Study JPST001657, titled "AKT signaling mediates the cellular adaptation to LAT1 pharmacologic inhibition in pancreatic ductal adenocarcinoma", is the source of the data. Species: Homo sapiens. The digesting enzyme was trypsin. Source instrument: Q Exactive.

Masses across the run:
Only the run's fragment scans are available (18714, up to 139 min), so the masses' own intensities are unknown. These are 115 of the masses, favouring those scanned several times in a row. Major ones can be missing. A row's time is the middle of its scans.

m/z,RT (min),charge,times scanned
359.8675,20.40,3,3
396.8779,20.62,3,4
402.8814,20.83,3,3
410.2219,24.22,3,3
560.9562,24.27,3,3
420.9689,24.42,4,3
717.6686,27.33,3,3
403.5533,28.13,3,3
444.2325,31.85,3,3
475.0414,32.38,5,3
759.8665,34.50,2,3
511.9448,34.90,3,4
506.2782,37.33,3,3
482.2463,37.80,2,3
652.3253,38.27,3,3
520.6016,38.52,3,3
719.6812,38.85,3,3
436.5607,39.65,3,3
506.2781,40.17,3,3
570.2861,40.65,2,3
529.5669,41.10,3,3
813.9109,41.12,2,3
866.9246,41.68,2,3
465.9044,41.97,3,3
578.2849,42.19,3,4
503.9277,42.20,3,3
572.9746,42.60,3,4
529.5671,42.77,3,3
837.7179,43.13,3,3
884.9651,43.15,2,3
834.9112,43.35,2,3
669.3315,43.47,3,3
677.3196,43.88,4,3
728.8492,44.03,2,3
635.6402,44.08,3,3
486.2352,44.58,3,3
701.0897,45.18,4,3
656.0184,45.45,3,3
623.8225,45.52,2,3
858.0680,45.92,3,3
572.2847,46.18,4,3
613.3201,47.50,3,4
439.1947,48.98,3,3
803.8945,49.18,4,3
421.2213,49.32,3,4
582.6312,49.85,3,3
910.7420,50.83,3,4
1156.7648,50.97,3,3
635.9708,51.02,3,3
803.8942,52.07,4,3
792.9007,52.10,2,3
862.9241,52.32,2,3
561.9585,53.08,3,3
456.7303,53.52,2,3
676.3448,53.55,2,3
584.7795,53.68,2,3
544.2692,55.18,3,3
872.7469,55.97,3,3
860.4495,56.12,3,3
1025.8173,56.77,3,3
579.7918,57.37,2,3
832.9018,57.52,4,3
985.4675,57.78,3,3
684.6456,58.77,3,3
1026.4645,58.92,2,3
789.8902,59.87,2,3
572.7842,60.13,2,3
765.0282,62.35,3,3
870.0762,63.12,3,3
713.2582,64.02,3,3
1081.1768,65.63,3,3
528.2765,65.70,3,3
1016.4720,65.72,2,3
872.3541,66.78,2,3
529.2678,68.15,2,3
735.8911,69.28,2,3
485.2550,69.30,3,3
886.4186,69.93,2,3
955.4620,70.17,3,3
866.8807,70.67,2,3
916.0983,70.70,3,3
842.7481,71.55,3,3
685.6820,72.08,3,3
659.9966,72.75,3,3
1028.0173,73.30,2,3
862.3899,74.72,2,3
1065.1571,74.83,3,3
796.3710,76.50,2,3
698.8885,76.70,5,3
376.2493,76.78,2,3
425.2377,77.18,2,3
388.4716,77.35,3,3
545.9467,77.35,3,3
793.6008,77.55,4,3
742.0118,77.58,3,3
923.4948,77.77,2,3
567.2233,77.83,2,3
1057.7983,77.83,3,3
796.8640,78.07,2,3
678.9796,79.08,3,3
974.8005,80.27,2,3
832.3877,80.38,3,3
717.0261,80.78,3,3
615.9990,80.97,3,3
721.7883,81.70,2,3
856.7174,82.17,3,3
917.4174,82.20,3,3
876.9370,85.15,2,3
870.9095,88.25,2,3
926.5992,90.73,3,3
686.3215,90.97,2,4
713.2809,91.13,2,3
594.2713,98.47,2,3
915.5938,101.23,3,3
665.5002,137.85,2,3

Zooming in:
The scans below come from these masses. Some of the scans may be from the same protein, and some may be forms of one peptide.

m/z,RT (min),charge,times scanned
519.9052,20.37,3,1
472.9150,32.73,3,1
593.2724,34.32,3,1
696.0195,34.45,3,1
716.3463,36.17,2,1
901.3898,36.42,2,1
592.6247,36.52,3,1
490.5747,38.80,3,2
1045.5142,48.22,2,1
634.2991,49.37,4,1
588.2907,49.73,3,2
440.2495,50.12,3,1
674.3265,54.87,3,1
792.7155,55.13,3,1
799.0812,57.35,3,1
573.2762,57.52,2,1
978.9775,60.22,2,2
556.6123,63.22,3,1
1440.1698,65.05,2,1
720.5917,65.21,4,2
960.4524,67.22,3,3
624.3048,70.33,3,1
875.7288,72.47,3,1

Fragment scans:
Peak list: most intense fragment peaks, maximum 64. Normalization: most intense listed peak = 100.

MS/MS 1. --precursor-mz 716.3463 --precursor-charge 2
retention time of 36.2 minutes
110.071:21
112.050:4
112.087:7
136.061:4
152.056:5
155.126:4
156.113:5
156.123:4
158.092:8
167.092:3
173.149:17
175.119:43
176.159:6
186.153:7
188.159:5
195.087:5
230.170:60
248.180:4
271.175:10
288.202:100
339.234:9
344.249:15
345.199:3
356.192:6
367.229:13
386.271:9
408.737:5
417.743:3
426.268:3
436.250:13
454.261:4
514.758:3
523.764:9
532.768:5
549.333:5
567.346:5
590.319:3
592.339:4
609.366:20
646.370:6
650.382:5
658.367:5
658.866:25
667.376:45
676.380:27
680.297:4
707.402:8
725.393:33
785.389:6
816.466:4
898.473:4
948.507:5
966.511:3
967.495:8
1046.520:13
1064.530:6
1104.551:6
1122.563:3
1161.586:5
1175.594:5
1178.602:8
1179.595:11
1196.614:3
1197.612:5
Assignment: [TMT6plex]-HS[Phospho]LTGHSDIR, probability 0.80; [TMT6plex]-HSLT[Phospho]GHSDIR, probability 0.05
Fragment ions, taking the likeliest candidate: 110.07 (imm. H); 112.09 (imm. R-NH3); 158.09 (y1-NH3); 175.12 (y1); 230.17 (tag ion); 271.18 (y2-NH3); 288.20 (y2); 339.23 (a1); 367.23 (b1); 436.25 (b2-H3PO4); 523.76 (b8-H3PO4(2+)); 549.33 (b3-H3PO4); 650.38 (b4-H3PO4); 707.40 (b5-H3PO4); 785.39 (y7); 898.47 (y8); 967.50 (y9-H3PO4); 1046.52 (b8-H3PO4)

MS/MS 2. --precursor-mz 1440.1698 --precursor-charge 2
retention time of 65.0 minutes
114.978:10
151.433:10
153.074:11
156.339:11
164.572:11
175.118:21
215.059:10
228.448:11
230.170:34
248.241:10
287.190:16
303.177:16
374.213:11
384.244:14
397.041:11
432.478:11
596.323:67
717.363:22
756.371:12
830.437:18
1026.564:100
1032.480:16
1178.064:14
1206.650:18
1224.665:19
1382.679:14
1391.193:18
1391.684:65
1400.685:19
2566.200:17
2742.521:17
Assignment: [TMT6plex]-GPPDFSSDEEREPT[Phospho]PVLGSGAAAAGR, probability 0.80
Fragment ions: 175.12 (y1); 230.17 (tag ion); 287.19 (b1); 303.18 (y3); 374.21 (y4); 384.24 (b2); 596.32 (b4); 717.36 (y9); 1026.56 (y12); 1032.48 (b8); 1206.65 (y14-H3PO4); 1391.19 (precursor-H3PO4(2+))

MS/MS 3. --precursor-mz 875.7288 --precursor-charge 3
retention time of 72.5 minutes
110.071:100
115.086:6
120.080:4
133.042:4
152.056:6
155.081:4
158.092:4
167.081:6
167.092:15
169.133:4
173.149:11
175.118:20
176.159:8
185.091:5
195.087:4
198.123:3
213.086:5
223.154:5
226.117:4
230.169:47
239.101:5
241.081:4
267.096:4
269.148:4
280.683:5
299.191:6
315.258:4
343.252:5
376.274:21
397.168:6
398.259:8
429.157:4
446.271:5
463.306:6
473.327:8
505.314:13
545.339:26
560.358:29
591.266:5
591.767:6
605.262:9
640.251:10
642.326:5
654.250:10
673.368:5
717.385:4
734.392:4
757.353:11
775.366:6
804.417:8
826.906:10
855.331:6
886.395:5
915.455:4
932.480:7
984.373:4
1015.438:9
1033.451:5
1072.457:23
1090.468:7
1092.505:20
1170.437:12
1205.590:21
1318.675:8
Assignment: [TMT6plex]-S[Phospho]VEDDEEGHLIC[Carbamidomethyl]QSGDVLSAR, probability 0.99
Fragment ions: 110.07 (imm. H); 133.04 (imm. C(cam)); 158.09 (y1-NH3); 167.09 (internal GH-CO); 175.12 (y1); 195.09 (internal GH); 230.17 (tag ion); 397.17 (b1); 398.26 (b2-H3PO4); 446.27 (y4); 545.34 (y5); 605.26 (b9-H3PO4(2+)); 642.33 (b4-H3PO4); 654.25 (b9(2+)); 717.39 (y7); 757.35 (b5-H3PO4); 804.42 (y8); 855.33 (b5); 886.40 (b6-H3PO4); 915.46 (y9-NH3); 932.48 (y9); 984.37 (b6); 1015.44 (b7-H3PO4); 1072.46 (b8-H3PO4); 1092.51 (y10); 1170.44 (b8); 1205.59 (y11); 1318.68 (y12)

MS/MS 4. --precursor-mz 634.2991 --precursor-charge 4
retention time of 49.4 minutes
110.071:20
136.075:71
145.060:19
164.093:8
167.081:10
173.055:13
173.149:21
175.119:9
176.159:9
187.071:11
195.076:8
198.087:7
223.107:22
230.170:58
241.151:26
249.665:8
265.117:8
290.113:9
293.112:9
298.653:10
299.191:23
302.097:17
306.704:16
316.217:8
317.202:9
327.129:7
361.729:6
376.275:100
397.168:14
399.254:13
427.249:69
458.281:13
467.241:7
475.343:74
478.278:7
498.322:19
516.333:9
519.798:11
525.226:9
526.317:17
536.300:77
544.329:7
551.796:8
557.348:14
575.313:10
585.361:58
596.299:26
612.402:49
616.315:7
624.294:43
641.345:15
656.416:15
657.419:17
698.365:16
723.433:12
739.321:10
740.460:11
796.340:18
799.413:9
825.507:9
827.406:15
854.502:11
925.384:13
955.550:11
Assignment: [TMT6plex]-S[Phospho]QVN[Deamidated]GEAGSYEM[Oxidation]TNQHVK[TMT6plex], probability 0.90
Fragment ions: 110.07 (imm. H); 136.08 (imm. Y); 145.06 (internal GS); 173.06 (internal N[Deamidated]G); 187.07 (internal GE); 230.17 (tag ion); 265.12 (internal YE-CO); 293.11 (internal YE); 302.10 (internal N[Deamidated]GE); 306.70 (y3(2+)); 376.28 (y1); 397.17 (b1); 427.25 (b2-H3PO4); 475.34 (y2); 478.28 (y6(2+)); 519.80 (y7-CH4SO(2+)); 525.23 (b2); 526.32 (b3-H3PO4); 551.80 (y7(2+)); 596.30 (a3); 612.40 (y3); 616.32 (y8(2+)); 624.29 (b3); 641.35 (b4-H3PO4); 698.37 (b5-H3PO4); 723.43 (y4-NH3); 739.32 (b4); 740.46 (y4); 796.34 (b5); 827.41 (b6-H3PO4); 854.50 (y5); 925.38 (b6); 955.55 (y6)

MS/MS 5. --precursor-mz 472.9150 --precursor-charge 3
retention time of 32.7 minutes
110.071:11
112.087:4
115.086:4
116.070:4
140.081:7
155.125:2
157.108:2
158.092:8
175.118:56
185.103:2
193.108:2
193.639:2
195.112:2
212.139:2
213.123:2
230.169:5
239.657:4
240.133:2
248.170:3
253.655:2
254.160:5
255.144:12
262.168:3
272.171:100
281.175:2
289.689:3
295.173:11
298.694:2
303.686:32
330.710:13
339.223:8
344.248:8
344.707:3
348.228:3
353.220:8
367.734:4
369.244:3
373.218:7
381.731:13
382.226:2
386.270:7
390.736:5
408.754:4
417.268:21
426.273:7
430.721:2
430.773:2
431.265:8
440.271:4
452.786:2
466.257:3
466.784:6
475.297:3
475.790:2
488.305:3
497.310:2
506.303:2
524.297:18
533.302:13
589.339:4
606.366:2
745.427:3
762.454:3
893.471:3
Assignment: [TMT6plex]-RHT[Phospho]VGVADPR, probability 0.99
Fragment ions: 110.07 (imm. H); 112.09 (imm. R-NH3); 157.11 (y1-H2O); 158.09 (y1-NH3); 175.12 (y1); 193.64 (b1(2+)); 230.17 (tag ion); 253.66 (b2-NH3(2+)); 254.16 (y2-H2O); 255.14 (y2-NH3); 262.17 (b2(2+)); 272.17 (y2); 303.69 (b3-H3PO4(2+)); 353.22 (b4-H3PO4(2+)); 381.73 (b5-H3PO4(2+)); 386.27 (b1); 430.72 (b5(2+)); 431.27 (b6-H3PO4(2+)); 466.78 (b7-H3PO4(2+)); 506.30 (b2-NH3); 524.30 (b8-H3PO4(2+)); 606.37 (b3-H3PO4); 762.45 (b5-H3PO4)

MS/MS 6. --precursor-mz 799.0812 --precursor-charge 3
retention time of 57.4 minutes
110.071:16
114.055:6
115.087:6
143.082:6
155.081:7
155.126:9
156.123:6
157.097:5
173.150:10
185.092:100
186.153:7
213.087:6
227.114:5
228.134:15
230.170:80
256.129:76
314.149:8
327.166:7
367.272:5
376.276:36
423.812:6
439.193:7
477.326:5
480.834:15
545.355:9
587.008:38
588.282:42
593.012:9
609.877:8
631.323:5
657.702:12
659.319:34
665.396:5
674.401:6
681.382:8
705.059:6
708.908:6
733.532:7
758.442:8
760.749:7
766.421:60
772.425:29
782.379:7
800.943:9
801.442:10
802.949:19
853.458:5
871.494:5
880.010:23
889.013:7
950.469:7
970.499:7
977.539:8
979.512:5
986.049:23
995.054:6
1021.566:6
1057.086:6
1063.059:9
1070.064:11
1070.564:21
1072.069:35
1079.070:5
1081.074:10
Assignment: [Acetyl]-AAAAPDSRVS[Phospho]EEENLK[TMT6plex]K[TMT6plex], probability 0.98
Fragment ions: 114.06 (b1); 115.09 (internal AA-CO); 143.08 (internal AA); 157.10 (a2); 185.09 (b2); 213.09 (internal PD); 228.13 (a3); 230.17 (tag ion); 256.13 (b3); 327.17 (b4); 367.27 (y2(2+)); 376.28 (y1); 423.81 (y3(2+)); 480.83 (y4(2+)); 545.36 (y5(2+)); 609.88 (y6(2+)); 665.40 (y7-H2O(2+)); 674.40 (y7(2+)); 708.91 (y8-H3PO4(2+)); 733.53 (y2); 758.44 (y9-H3PO4(2+)); 766.42 (precursor-H3PO4(3+)); 782.38 (b8); 880.01 (y11-H3PO4(2+)); 950.47 (b10-H3PO4); 986.05 (y13-H3PO4(2+)); 1021.57 (y14-H3PO4(2+)); 1057.09 (y15-H3PO4(2+)); 1070.56 (y14(2+))

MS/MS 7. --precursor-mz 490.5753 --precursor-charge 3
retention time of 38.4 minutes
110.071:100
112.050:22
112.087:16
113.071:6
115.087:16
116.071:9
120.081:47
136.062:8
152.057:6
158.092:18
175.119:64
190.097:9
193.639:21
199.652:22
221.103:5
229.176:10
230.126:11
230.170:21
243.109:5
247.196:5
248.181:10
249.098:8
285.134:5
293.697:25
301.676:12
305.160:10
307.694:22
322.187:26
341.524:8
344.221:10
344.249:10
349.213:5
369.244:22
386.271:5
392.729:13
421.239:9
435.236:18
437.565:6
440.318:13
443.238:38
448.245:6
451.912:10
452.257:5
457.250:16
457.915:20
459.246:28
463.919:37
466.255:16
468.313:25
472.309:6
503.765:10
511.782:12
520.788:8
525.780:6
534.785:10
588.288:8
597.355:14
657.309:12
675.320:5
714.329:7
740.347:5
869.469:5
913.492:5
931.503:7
Assignment: [TMT6plex]-RVET[Phospho]SEHFR, probability 0.90; [TMT6plex]-RVETS[Phospho]EHFR, probability 0.10
Fragment ions, taking the likeliest candidate: 110.07 (imm. H); 112.09 (imm. R-NH3); 120.08 (imm. F); 158.09 (y1-NH3); 175.12 (y1); 193.64 (b1(2+)); 230.13 (y3(2+)); 230.17 (tag ion); 285.13 (internal HF); 305.16 (y2-NH3); 307.69 (b3(2+)); 322.19 (y2); 349.21 (b4-H3PO4(2+)); 386.27 (b1); 392.73 (b5-H3PO4(2+)); 457.25 (b6-H3PO4(2+)); 457.92 (precursor-H3PO4(3+)); 459.25 (y3); 468.31 (b2-NH3); 525.78 (b7-H3PO4(2+)); 588.29 (y4); 597.36 (b3-NH3); 657.31 (y5-H2O); 675.32 (y5); 913.49 (b6-H3PO4)

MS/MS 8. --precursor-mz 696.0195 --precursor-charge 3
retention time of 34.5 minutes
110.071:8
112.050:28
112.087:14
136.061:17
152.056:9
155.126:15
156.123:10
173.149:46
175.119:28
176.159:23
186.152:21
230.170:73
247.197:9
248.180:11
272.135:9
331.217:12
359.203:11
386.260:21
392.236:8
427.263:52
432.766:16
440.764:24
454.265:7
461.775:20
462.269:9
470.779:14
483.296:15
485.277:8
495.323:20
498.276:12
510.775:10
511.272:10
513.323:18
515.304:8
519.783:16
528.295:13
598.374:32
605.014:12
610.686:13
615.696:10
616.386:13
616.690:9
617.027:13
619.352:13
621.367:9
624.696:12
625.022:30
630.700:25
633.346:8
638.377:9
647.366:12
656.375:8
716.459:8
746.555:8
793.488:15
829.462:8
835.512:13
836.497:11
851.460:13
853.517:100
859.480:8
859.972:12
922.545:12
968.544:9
Assignment: unassigned

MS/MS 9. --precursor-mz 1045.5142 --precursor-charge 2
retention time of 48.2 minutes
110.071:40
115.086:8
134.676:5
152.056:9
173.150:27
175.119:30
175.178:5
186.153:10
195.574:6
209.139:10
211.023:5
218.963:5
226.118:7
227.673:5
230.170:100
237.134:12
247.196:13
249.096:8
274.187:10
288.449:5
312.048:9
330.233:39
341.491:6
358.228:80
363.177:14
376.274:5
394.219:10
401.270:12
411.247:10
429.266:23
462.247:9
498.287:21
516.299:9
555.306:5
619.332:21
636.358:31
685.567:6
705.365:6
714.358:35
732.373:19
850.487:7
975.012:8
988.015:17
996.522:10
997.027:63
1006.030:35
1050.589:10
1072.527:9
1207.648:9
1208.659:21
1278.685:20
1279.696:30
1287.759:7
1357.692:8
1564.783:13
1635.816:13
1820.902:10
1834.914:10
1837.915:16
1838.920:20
Assignment: [TMT6plex]-QAST[Phospho]DAGTAGALTPQHVR, probability 0.75; [TMT6plex]-QAS[Phospho]TDAGTAGALTPQHVR, probability 0.20
Fragment ions, taking the likeliest candidate: 110.07 (imm. H); 175.12 (y1); 209.14 (internal HV-CO); 226.12 (internal PQ); 230.17 (tag ion); 237.13 (internal HV); 274.19 (y2); 330.23 (a1); 358.23 (b1); 363.18 (internal PQH); 394.22 (y3-NH3); 401.27 (a2); 411.25 (y3); 429.27 (b2); 462.25 (internal PQHV); 498.29 (b3-H2O); 516.30 (b3); 619.33 (y5-NH3); 636.36 (y5); 714.36 (b5-H3PO4); 850.49 (y7); 996.52 (precursor-H3PO4(2+)); 1207.65 (y12); 1278.69 (y13); 1279.70 (y13+i)

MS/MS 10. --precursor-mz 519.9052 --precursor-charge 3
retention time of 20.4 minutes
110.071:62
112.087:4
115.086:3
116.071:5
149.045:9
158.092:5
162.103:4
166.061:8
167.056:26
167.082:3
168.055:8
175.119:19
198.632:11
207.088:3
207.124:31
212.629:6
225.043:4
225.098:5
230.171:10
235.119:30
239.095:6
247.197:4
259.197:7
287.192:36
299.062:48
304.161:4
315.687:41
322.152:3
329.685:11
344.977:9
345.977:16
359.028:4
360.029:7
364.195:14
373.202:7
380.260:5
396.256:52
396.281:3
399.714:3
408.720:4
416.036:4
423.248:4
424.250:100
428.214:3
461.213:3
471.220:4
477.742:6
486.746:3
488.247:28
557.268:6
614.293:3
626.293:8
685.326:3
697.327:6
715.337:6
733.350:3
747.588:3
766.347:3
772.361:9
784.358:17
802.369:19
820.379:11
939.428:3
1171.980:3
Assignment: [TMT6plex]-GHPHSASS[Phospho]PSER, probability 0.70; [TMT6plex]-GHPHS[Phospho]ASSPSER, probability 0.25
Fragment ions, taking the likeliest candidate: 110.07 (imm. H); 112.09 (imm. R-NH3); 158.09 (y1-NH3); 175.12 (y1); 207.09 (internal HS-H2O); 207.12 (internal HP-CO); 212.63 (b2(2+)); 225.10 (internal HS); 230.17 (tag ion); 235.12 (internal HP); 259.20 (a1); 287.19 (b1); 304.16 (y2); 322.15 (internal PHS); 329.69 (b4(2+)); 364.20 (b5-H2O(2+)); 373.20 (b5(2+)); 396.26 (a2); 399.71 (b6-H2O(2+)); 408.72 (b6(2+)); 424.25 (b2); 471.22 (y4-NH3); 486.75 (b8-H3PO4(2+)); 488.25 (y4); 557.27 (y5-H3PO4); 715.34 (y7-H3PO4); 802.37 (y8-H3PO4); 939.43 (y9-H3PO4)

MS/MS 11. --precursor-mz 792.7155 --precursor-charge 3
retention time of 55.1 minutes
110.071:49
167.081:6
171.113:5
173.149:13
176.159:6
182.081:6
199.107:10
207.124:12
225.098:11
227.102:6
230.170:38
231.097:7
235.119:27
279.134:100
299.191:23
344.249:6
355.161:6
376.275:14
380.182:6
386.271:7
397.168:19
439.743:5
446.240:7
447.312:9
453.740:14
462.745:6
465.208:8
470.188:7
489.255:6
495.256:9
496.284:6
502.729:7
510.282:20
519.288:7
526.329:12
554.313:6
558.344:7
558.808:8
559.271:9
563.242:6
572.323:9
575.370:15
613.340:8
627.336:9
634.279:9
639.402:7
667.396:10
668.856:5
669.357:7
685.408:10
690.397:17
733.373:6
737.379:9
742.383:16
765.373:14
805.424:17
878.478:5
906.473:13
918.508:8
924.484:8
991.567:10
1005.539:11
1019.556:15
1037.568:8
Assignment: [TMT6plex]-RAS[Phospho]HNELPHTELSSQTPY, probability 0.60
Fragment ions: 110.07 (imm. H); 182.08 (y1); 230.17 (tag ion); 279.13 (y2); 380.18 (y3); 386.27 (b1); 453.74 (b6-H3PO4(2+)); 465.21 (internal PHTE); 502.73 (b6(2+)); 510.28 (b7-H3PO4(2+)); 526.33 (b3-H3PO4); 558.81 (b8-H3PO4(2+)); 559.27 (b7(2+)); 627.34 (b9-H3PO4(2+)); 742.38 (b11-H3PO4(2+)); 906.47 (b6-H3PO4); 1019.56 (b7-H3PO4)

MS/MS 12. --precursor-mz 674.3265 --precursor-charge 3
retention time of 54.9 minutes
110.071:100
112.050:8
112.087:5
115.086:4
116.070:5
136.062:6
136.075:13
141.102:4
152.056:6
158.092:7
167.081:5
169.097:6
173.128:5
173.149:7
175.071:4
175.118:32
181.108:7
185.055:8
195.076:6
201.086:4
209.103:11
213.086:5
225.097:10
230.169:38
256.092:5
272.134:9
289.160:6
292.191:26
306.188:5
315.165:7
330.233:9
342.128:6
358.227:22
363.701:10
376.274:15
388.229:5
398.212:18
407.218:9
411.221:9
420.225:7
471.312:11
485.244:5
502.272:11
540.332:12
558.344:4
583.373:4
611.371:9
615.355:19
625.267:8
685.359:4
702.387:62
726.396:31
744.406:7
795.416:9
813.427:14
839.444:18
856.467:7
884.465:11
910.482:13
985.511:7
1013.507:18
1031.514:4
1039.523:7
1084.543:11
Assignment: [TMT6plex]-QLS[Phospho]ADSAEAHSLNVNR, probability 0.90; [TMT6plex]-QLSADS[Phospho]AEAHSLNVNR, probability 0.10
Fragment ions, taking the likeliest candidate: 110.07 (imm. H); 112.09 (imm. R-NH3); 158.09 (y1-NH3); 175.12 (y1); 181.11 (internal AH-CO); 201.09 (internal AE); 209.10 (internal AH); 225.10 (internal HS); 230.17 (tag ion); 272.13 (y2-NH3); 289.16 (y2); 315.17 (internal SLN); 330.23 (a1); 358.23 (b1); 388.23 (y3); 411.22 (y7-H2O(2+)); 420.23 (y7(2+)); 471.31 (b2); 485.24 (y4-NH3); 502.27 (y4); 540.33 (b3-H3PO4); 611.37 (b4-H3PO4); 615.36 (y5); 685.36 (y6-NH3); 702.39 (y6); 726.40 (b5-H3PO4); 813.43 (b6-H3PO4); 839.44 (y7); 884.47 (b7-H3PO4); 910.48 (y8); 1013.51 (b8-H3PO4); 1039.52 (y9); 1084.54 (b9-H3PO4)

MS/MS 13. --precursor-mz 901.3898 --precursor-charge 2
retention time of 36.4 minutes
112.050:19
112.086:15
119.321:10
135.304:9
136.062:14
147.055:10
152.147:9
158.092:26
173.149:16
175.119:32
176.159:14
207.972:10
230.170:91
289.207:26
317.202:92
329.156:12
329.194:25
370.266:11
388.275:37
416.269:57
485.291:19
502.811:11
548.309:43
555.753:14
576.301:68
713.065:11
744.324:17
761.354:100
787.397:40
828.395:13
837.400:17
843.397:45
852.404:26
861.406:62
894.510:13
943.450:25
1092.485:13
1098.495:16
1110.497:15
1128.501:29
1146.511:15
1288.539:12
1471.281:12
Assignment: [TMT6plex]-SVC[Carbamidomethyl]PGGSS[Phospho]PGSSSGGGR, probability 0.75; [TMT6plex]-SVC[Carbamidomethyl]PGGS[Phospho]SPGSSSGGGR, probability 0.15
Fragment ions, taking the likeliest candidate: 112.09 (imm. R-NH3); 158.09 (y1-NH3); 175.12 (y1); 230.17 (tag ion); 289.21 (a1); 317.20 (b1); 329.16 (y4-NH3); 388.28 (a2); 416.27 (b2); 548.31 (a3); 576.30 (b3); 744.32 (y9-NH3); 761.35 (y9); 787.40 (b6); 852.40 (precursor-H3PO4(2+)); 943.45 (b8-H3PO4); 1128.50 (y14-H3PO4); 1288.54 (y15-H3PO4)

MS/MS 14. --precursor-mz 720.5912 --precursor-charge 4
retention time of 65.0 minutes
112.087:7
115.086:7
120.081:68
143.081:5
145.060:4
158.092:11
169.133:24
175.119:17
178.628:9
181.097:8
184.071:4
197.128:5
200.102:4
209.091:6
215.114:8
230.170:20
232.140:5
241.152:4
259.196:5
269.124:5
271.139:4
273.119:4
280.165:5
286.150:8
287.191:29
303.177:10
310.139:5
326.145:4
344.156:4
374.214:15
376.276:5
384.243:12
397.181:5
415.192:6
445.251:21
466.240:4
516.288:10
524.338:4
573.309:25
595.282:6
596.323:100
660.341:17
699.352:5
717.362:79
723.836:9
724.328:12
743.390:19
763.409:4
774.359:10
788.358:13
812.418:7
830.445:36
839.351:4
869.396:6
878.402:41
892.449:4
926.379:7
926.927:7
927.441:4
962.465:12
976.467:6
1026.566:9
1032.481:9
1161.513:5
Assignment: [TMT6plex]-GPPDFSSDEEREPT[Phospho]PVLGSGAAAAGR, probability 0.99
Fragment ions: 112.09 (imm. R-NH3); 115.09 (internal AA-CO); 120.08 (imm. F); 143.08 (internal AA); 145.06 (internal GS); 158.09 (y1-NH3); 169.13 (internal PV-CO); 175.12 (y1); 197.13 (internal PV); 200.10 (internal GAA); 215.11 (y2-NH3); 230.17 (tag ion); 232.14 (y2); 259.20 (a1); 271.14 (internal GAAA); 273.12 (internal GSGA); 286.15 (y3-NH3); 287.19 (b1); 303.18 (y3); 310.14 (internal PPD); 374.21 (y4); 384.24 (b2); 397.18 (internal EER-H2O); 415.19 (internal EER); 445.25 (y5); 516.29 (y6); 573.31 (y7); 595.28 (y13-H2O(2+)); 596.32 (b4); 660.34 (y8); 699.35 (y9-H2O); 717.36 (y9); 723.84 (b11(2+)); 743.39 (b5); 788.36 (b12(2+)); 812.42 (b6-H2O); 830.45 (y10); 878.40 (b14-H3PO4(2+)); 926.93 (b15-H3PO4(2+)); 976.47 (b16-H3PO4(2+)); 1026.57 (y12); 1032.48 (b8); 1161.51 (b9)

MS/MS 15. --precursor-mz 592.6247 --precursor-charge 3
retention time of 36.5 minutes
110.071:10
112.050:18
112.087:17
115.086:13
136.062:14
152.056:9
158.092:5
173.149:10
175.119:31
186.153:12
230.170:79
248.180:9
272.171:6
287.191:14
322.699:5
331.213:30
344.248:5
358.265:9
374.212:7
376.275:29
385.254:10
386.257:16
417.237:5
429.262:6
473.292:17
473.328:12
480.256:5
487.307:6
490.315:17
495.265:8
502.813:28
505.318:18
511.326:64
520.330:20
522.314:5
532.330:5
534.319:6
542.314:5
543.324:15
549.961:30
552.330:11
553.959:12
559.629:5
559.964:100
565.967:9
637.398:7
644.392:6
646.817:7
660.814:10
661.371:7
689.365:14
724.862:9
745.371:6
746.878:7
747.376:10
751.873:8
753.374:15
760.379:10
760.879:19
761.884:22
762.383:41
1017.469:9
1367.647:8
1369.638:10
Assignment: [TMT6plex]-GVSSESS[Phospho]GDREK[TMT6plex], probability 0.55; [TMT6plex]-GVSSES[Phospho]SGDREK[TMT6plex], probability 0.45
Fragment ions, taking the likeliest candidate: 112.09 (imm. R-NH3); 230.17 (tag ion); 287.19 (b1); 322.70 (y3-NH3(2+)); 331.21 (y3(2+)); 358.27 (a2); 376.28 (y1); 386.26 (b2); 417.24 (y5(2+)); 473.29 (b3); 487.31 (y2-H2O); 495.27 (y7-H3PO4(2+)); 505.32 (y2); 542.31 (b4-H2O); 559.96 (precursor-H3PO4(3+)); 644.39 (y3-NH3); 646.82 (y10-H3PO4(2+)); 661.37 (a5); 689.37 (b5); 1017.47 (b9-H3PO4)

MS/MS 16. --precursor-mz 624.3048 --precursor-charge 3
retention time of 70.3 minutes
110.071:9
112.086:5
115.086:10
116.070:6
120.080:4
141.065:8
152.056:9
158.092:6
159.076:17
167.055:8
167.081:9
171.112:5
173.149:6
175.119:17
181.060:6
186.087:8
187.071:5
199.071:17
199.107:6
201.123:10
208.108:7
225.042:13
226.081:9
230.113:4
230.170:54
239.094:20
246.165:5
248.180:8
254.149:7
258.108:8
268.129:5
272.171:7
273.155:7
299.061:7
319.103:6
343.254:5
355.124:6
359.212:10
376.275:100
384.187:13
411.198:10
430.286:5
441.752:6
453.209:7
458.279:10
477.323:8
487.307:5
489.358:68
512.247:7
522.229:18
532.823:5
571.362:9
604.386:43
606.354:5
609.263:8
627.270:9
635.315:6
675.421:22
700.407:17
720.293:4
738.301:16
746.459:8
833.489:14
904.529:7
Assignment: [Acetyl]-SSSS[Phospho]PTGQIASAADIK[TMT6plex], probability 0.50; [Acetyl]-SS[Phospho]SSPTGQIASAADIK[TMT6plex], probability 0.15; [Acetyl]-SSSSPT[Phospho]GQIASAADIK[TMT6plex], probability 0.10; [Acetyl]-S[Phospho]SSSPTGQIASAADIK[TMT6plex], probability 0.05
Fragment ions, taking the likeliest candidate: 199.07 (b2-H2O); 230.11 (internal ASA); 230.17 (tag ion); 258.11 (internal AAD); 376.28 (y1); 384.19 (internal PTGQ); 489.36 (y2); 604.39 (y3); 675.42 (y4); 746.46 (y5); 833.49 (y6); 904.53 (y7)

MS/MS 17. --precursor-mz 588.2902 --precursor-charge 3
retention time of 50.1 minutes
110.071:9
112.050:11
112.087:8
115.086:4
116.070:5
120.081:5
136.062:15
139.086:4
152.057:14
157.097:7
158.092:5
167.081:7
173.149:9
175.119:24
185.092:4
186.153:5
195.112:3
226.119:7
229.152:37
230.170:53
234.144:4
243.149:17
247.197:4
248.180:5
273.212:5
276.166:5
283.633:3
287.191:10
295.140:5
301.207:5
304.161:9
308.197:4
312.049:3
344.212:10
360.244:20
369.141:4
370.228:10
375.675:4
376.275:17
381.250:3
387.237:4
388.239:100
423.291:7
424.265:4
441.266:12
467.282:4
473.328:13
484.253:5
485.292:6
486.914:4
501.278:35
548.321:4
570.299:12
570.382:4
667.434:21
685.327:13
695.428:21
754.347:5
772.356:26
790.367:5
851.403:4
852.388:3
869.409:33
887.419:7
Assignment: [TMT6plex]-GTPPLTPSDS[Phospho]PQTR, probability 0.90; [TMT6plex]-GTPPLT[Phospho]PSDSPQTR, probability 0.10
Fragment ions, taking the likeliest candidate: 112.09 (imm. R-NH3); 157.10 (internal PS-CO); 158.09 (y1-NH3); 167.08 (internal PS-H2O); 175.12 (y1); 185.09 (internal PS); 195.11 (internal PP); 226.12 (internal PQ); 230.17 (tag ion); 276.17 (y2); 287.19 (b1); 308.20 (internal PPL); 360.24 (a2); 370.23 (b2-H2O); 388.24 (b2); 467.28 (b3-H2O); 484.25 (y4-NH3); 485.29 (b3); 501.28 (y4); 570.30 (y5-H3PO4); 667.43 (a5); 685.33 (y6-H3PO4); 695.43 (b5); 772.36 (y7-H3PO4); 869.41 (y8-H3PO4)

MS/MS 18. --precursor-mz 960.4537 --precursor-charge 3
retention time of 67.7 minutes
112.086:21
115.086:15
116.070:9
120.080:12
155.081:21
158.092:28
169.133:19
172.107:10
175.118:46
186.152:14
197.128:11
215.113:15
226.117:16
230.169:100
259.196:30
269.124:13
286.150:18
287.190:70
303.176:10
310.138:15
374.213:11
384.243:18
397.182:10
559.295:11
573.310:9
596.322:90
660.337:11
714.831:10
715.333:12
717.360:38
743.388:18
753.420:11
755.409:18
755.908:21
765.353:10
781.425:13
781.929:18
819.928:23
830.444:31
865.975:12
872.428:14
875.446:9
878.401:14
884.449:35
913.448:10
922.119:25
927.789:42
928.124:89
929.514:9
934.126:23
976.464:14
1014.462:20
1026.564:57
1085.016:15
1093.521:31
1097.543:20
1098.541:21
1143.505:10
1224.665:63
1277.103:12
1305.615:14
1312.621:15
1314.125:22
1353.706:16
The same neutral mass as scan 14, in a different charge state, but 3 min later. A modification may sit on another residue here, which would move the fragments between the two sites. Shared peaks include that scan's y1, y3, y4, y7, y8, y9, y10 and y12.
Assignment: [TMT6plex]-GPPDFS[Phospho]SDEEREPTPVLGSGAAAAGR, probability 0.80; [TMT6plex]-GPPDFSS[Phospho]DEEREPTPVLGSGAAAAGR, probability 0.20
Fragment ions, taking the likeliest candidate: 112.09 (imm. R-NH3); 120.08 (imm. F); 158.09 (y1-NH3); 169.13 (internal PV-CO); 175.12 (y1); 197.13 (internal PV); 215.11 (y2-NH3); 230.17 (tag ion); 259.20 (a1); 286.15 (y3-NH3); 287.19 (b1); 303.18 (y3); 310.14 (internal PPD); 374.21 (y4); 384.24 (b2); 573.31 (y7); 596.32 (b4); 660.34 (y8); 714.83 (b11-H3PO4(2+)); 715.33 (b11-H3PO4(2+)+i); 717.36 (y9); 743.39 (b5); 755.41 (y16(2+)); 755.91 (y16(2+)+i); 819.93 (y17(2+)); 830.44 (y10); 875.45 (y18-H2O(2+)); 878.40 (b14-H3PO4(2+)); 884.45 (y18(2+)); 927.79 (precursor-H3PO4(3+)); 928.12 (precursor-H3PO4(3+)+i); 929.51 (y11); 976.46 (b16-H3PO4(2+)); 1014.46 (b8-H3PO4); 1026.56 (y12); 1093.52 (y22-H3PO4(2+)); 1143.51 (b9-H3PO4); 1224.67 (y14); 1353.71 (y15)

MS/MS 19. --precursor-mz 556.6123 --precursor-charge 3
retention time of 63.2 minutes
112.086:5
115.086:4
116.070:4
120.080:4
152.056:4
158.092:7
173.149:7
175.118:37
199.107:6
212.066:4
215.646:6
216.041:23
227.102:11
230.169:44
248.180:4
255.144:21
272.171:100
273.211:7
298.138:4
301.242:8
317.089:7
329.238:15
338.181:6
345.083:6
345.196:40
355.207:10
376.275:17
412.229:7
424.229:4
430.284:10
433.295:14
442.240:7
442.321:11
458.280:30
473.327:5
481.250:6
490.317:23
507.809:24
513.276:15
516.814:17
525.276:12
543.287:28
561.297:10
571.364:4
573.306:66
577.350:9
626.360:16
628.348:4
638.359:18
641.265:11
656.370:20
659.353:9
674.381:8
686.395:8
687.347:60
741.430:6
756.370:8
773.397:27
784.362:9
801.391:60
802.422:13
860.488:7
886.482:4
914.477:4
Assignment: [TMT6plex]-DIDNNLITST[Phospho]PR, probability 0.95
Fragment ions: 112.09 (imm. R-NH3); 158.09 (y1-NH3); 175.12 (y1); 230.17 (tag ion); 255.14 (y2-NH3); 272.17 (y2); 345.20 (b1); 355.21 (y3-H3PO4); 430.28 (a2); 442.24 (y4-H3PO4); 458.28 (b2); 543.29 (y5-H3PO4); 573.31 (b3); 641.27 (y5); 656.37 (y6-H3PO4); 659.35 (a4); 687.35 (b4); 773.40 (a5); 784.36 (b5-NH3); 801.39 (b5); 886.48 (a6); 914.48 (b6)

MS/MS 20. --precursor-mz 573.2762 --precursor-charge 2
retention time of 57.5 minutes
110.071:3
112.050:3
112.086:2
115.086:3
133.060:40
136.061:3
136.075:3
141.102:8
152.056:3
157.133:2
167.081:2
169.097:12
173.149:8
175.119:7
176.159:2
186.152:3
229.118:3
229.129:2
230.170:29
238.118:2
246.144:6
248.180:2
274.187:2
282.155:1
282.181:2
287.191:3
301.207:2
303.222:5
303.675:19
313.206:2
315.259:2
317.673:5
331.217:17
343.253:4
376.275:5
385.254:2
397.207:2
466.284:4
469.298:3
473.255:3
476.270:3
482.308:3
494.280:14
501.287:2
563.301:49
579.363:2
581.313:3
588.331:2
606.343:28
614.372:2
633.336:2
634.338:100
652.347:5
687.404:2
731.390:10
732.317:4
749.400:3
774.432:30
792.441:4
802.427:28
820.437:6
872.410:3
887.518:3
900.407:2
Assignment: [TMT6plex]-TYS[Phospho]APAIN, probability 0.99
Fragment ions: 133.06 (y1); 136.08 (imm. Y); 141.10 (internal AP-CO); 169.10 (internal AP); 229.12 (y2-NH3); 230.17 (tag ion); 246.14 (y2); 282.18 (internal PAI); 303.22 (a1); 331.22 (b1); 397.21 (y4-NH3); 466.28 (a2); 476.27 (b2-H2O); 494.28 (b2); 563.30 (b3-H3PO4); 634.34 (b4-H3PO4); 731.39 (b5-H3PO4); 732.32 (b4); 802.43 (b6-H3PO4); 872.41 (a6); 900.41 (b6)

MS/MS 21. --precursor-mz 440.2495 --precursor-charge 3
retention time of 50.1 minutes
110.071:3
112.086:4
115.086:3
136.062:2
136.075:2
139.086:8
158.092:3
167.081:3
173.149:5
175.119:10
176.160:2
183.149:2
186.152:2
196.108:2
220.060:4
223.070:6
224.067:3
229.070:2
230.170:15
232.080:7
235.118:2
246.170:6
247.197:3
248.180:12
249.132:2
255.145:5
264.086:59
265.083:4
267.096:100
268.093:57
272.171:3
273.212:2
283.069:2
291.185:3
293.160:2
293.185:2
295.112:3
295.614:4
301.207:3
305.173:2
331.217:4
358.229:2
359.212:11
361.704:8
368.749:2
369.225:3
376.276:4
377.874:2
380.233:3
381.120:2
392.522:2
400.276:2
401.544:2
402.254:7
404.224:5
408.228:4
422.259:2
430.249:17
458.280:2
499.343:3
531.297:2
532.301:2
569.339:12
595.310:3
Assignment: none found

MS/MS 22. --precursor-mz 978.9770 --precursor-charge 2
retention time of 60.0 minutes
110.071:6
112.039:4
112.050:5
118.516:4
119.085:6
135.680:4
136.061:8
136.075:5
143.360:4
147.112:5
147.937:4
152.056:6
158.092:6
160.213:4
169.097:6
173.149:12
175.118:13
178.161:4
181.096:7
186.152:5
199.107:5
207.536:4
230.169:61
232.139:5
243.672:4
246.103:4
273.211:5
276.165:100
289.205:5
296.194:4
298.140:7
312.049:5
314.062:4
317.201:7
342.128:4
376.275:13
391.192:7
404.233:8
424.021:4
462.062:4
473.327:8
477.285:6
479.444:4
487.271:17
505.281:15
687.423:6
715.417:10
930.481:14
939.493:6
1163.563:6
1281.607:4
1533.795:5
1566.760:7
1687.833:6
Assignment: [TMT6plex]-SSTPLPT[Phospho]ISSSAENTR, probability 0.20; [TMT6plex]-SSTPLPTIS[Phospho]SSAENTR, probability 0.20; [TMT6plex]-SSTPLPTISS[Phospho]SAENTR, probability 0.20; [TMT6plex]-SSTPLPTISSS[Phospho]AENTR, probability 0.15
Fragment ions, taking the likeliest candidate: 158.09 (y1-NH3); 175.12 (y1); 230.17 (tag ion); 276.17 (y2); 289.21 (a1); 317.20 (b1); 404.23 (b2); 477.29 (a3); 487.27 (b3-H2O); 505.28 (b3); 687.42 (a5); 715.42 (b5)

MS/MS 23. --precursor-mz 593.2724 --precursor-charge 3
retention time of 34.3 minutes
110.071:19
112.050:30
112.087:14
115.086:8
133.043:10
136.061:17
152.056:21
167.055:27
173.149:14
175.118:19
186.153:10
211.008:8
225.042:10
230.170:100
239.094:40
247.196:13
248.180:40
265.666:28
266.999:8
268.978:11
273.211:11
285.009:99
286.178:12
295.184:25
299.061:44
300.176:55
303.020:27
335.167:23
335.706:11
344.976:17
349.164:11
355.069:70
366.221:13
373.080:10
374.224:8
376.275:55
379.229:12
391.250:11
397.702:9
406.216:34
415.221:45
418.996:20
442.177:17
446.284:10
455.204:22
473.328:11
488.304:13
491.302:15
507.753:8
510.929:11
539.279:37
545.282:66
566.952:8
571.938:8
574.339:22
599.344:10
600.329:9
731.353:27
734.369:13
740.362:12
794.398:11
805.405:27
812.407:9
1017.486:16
Assignment: [TMT6plex]-GSRS[Phospho]PDAC[Carbamidomethyl]M[Oxidation]DK[TMT6plex], probability 0.99
Fragment ions: 112.09 (imm. R-NH3); 133.04 (imm. C(cam)); 230.17 (tag ion); 265.67 (b3(2+)); 300.18 (b4-H3PO4(2+)); 349.16 (b4(2+)); 374.22 (b2); 376.28 (y1); 406.22 (b6-H3PO4(2+)); 455.20 (b6(2+)); 491.30 (y2); 571.94 (precursor-CH4SO(3+)); 574.34 (y3-CH4SO); 599.34 (b4-H3PO4); 734.37 (y4-CH4SO); 805.41 (y5-CH4SO); 1017.49 (y7-CH4SO)

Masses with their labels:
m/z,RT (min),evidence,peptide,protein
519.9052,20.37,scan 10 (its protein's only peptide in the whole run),[TMT6plex]-GHPHSASS[Phospho]PSER (site uncertain),NCAPH (rests on one peptide)
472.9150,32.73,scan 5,[TMT6plex]-RHT[Phospho]VGVADPR,SIK3
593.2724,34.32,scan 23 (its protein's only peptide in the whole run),[TMT6plex]-GSRS[Phospho]PDAC[Carbamidomethyl]M[Oxidation]DK[TMT6plex],BDP1 (rests on one peptide)
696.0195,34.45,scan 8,no label,-
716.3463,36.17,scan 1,[TMT6plex]-HS[Phospho]LTGHSDIR (site uncertain),SIK3
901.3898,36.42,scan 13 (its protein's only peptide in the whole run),[TMT6plex]-SVC[Carbamidomethyl]PGGSS[Phospho]PGSSSGGGR (site uncertain),SOWAHC (rests on one peptide)
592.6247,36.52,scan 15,[TMT6plex]-GVSSESS[Phospho]GDREK[TMT6plex] (site uncertain),SF3B2
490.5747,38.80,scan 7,[TMT6plex]-RVET[Phospho]SEHFR (site uncertain),TMPO
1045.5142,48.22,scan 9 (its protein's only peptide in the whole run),[TMT6plex]-QAST[Phospho]DAGTAGALTPQHVR (site uncertain),YAP1 (rests on one peptide)
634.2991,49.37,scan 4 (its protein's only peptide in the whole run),[TMT6plex]-S[Phospho]QVN[Deamidated]GEAGSYEM[Oxidation]TNQHVK[TMT6plex],CTDSPL2 (rests on one peptide)
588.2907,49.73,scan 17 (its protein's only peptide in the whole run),[TMT6plex]-GTPPLTPSDS[Phospho]PQTR (site uncertain),ZCCHC8 (rests on one peptide)
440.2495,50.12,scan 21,no label,-
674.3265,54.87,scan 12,[TMT6plex]-QLS[Phospho]ADSAEAHSLNVNR (site uncertain),SIK3
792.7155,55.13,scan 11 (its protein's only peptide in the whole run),[TMT6plex]-RAS[Phospho]HNELPHTELSSQTPY (uncertain),"KIDINS220, if the peptide is right (rests on one peptide)"
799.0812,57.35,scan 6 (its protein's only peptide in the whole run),[Acetyl]-AAAAPDSRVS[Phospho]EEENLK[TMT6plex]K[TMT6plex],RRP15 (rests on one peptide)
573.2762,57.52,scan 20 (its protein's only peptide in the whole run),[TMT6plex]-TYS[Phospho]APAIN,OSBPL3 (rests on one peptide)
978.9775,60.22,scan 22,[TMT6plex]-SSTPLPT[Phospho]ISSSAENTR (only a guess),"TMPO, if the peptide is right"
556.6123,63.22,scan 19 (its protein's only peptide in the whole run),[TMT6plex]-DIDNNLITST[Phospho]PR,CTDSPL2 (rests on one peptide)
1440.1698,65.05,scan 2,[TMT6plex]-GPPDFSSDEEREPT[Phospho]PVLGSGAAAAGR (uncertain),"TMPO, if the peptide is right"
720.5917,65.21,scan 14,[TMT6plex]-GPPDFSSDEEREPT[Phospho]PVLGSGAAAAGR,TMPO
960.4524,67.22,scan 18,[TMT6plex]-GPPDFS[Phospho]SDEEREPTPVLGSGAAAAGR (site uncertain),TMPO
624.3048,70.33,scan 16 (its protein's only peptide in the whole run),[Acetyl]-SSSS[Phospho]PTGQIASAADIK[TMT6plex] (uncertain),"SIX4, if the peptide is right (rests on one peptide)"
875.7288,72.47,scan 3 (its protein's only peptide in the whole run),[TMT6plex]-S[Phospho]VEDDEEGHLIC[Carbamidomethyl]QSGDVLSAR,CLK1 (rests on one peptide)

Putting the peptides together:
- Scans 1, 5 and 12: 3 peptides of Serine/threonine-protein kinase SIK3 (SIK3, Q9Y2K2). These scans cover residues 467-476, 864-879 and 977-986 of its 1321 residues.
- Scans 4 and 19: 2 peptides of CTD small phosphatase-like protein 2 (CTDSPL2, Q05D32). These scans cover residues 77-88 and 104-121 of its 466 residues.
- Scans 7, 14 and 18: 2 peptides of Lamina-associated polypeptide 2, isoforms beta/gamma (TMPO, P42167). These scans cover residues 61-86 and 261-269 of its 454 residues. Scans 2 and 22 may belong here too.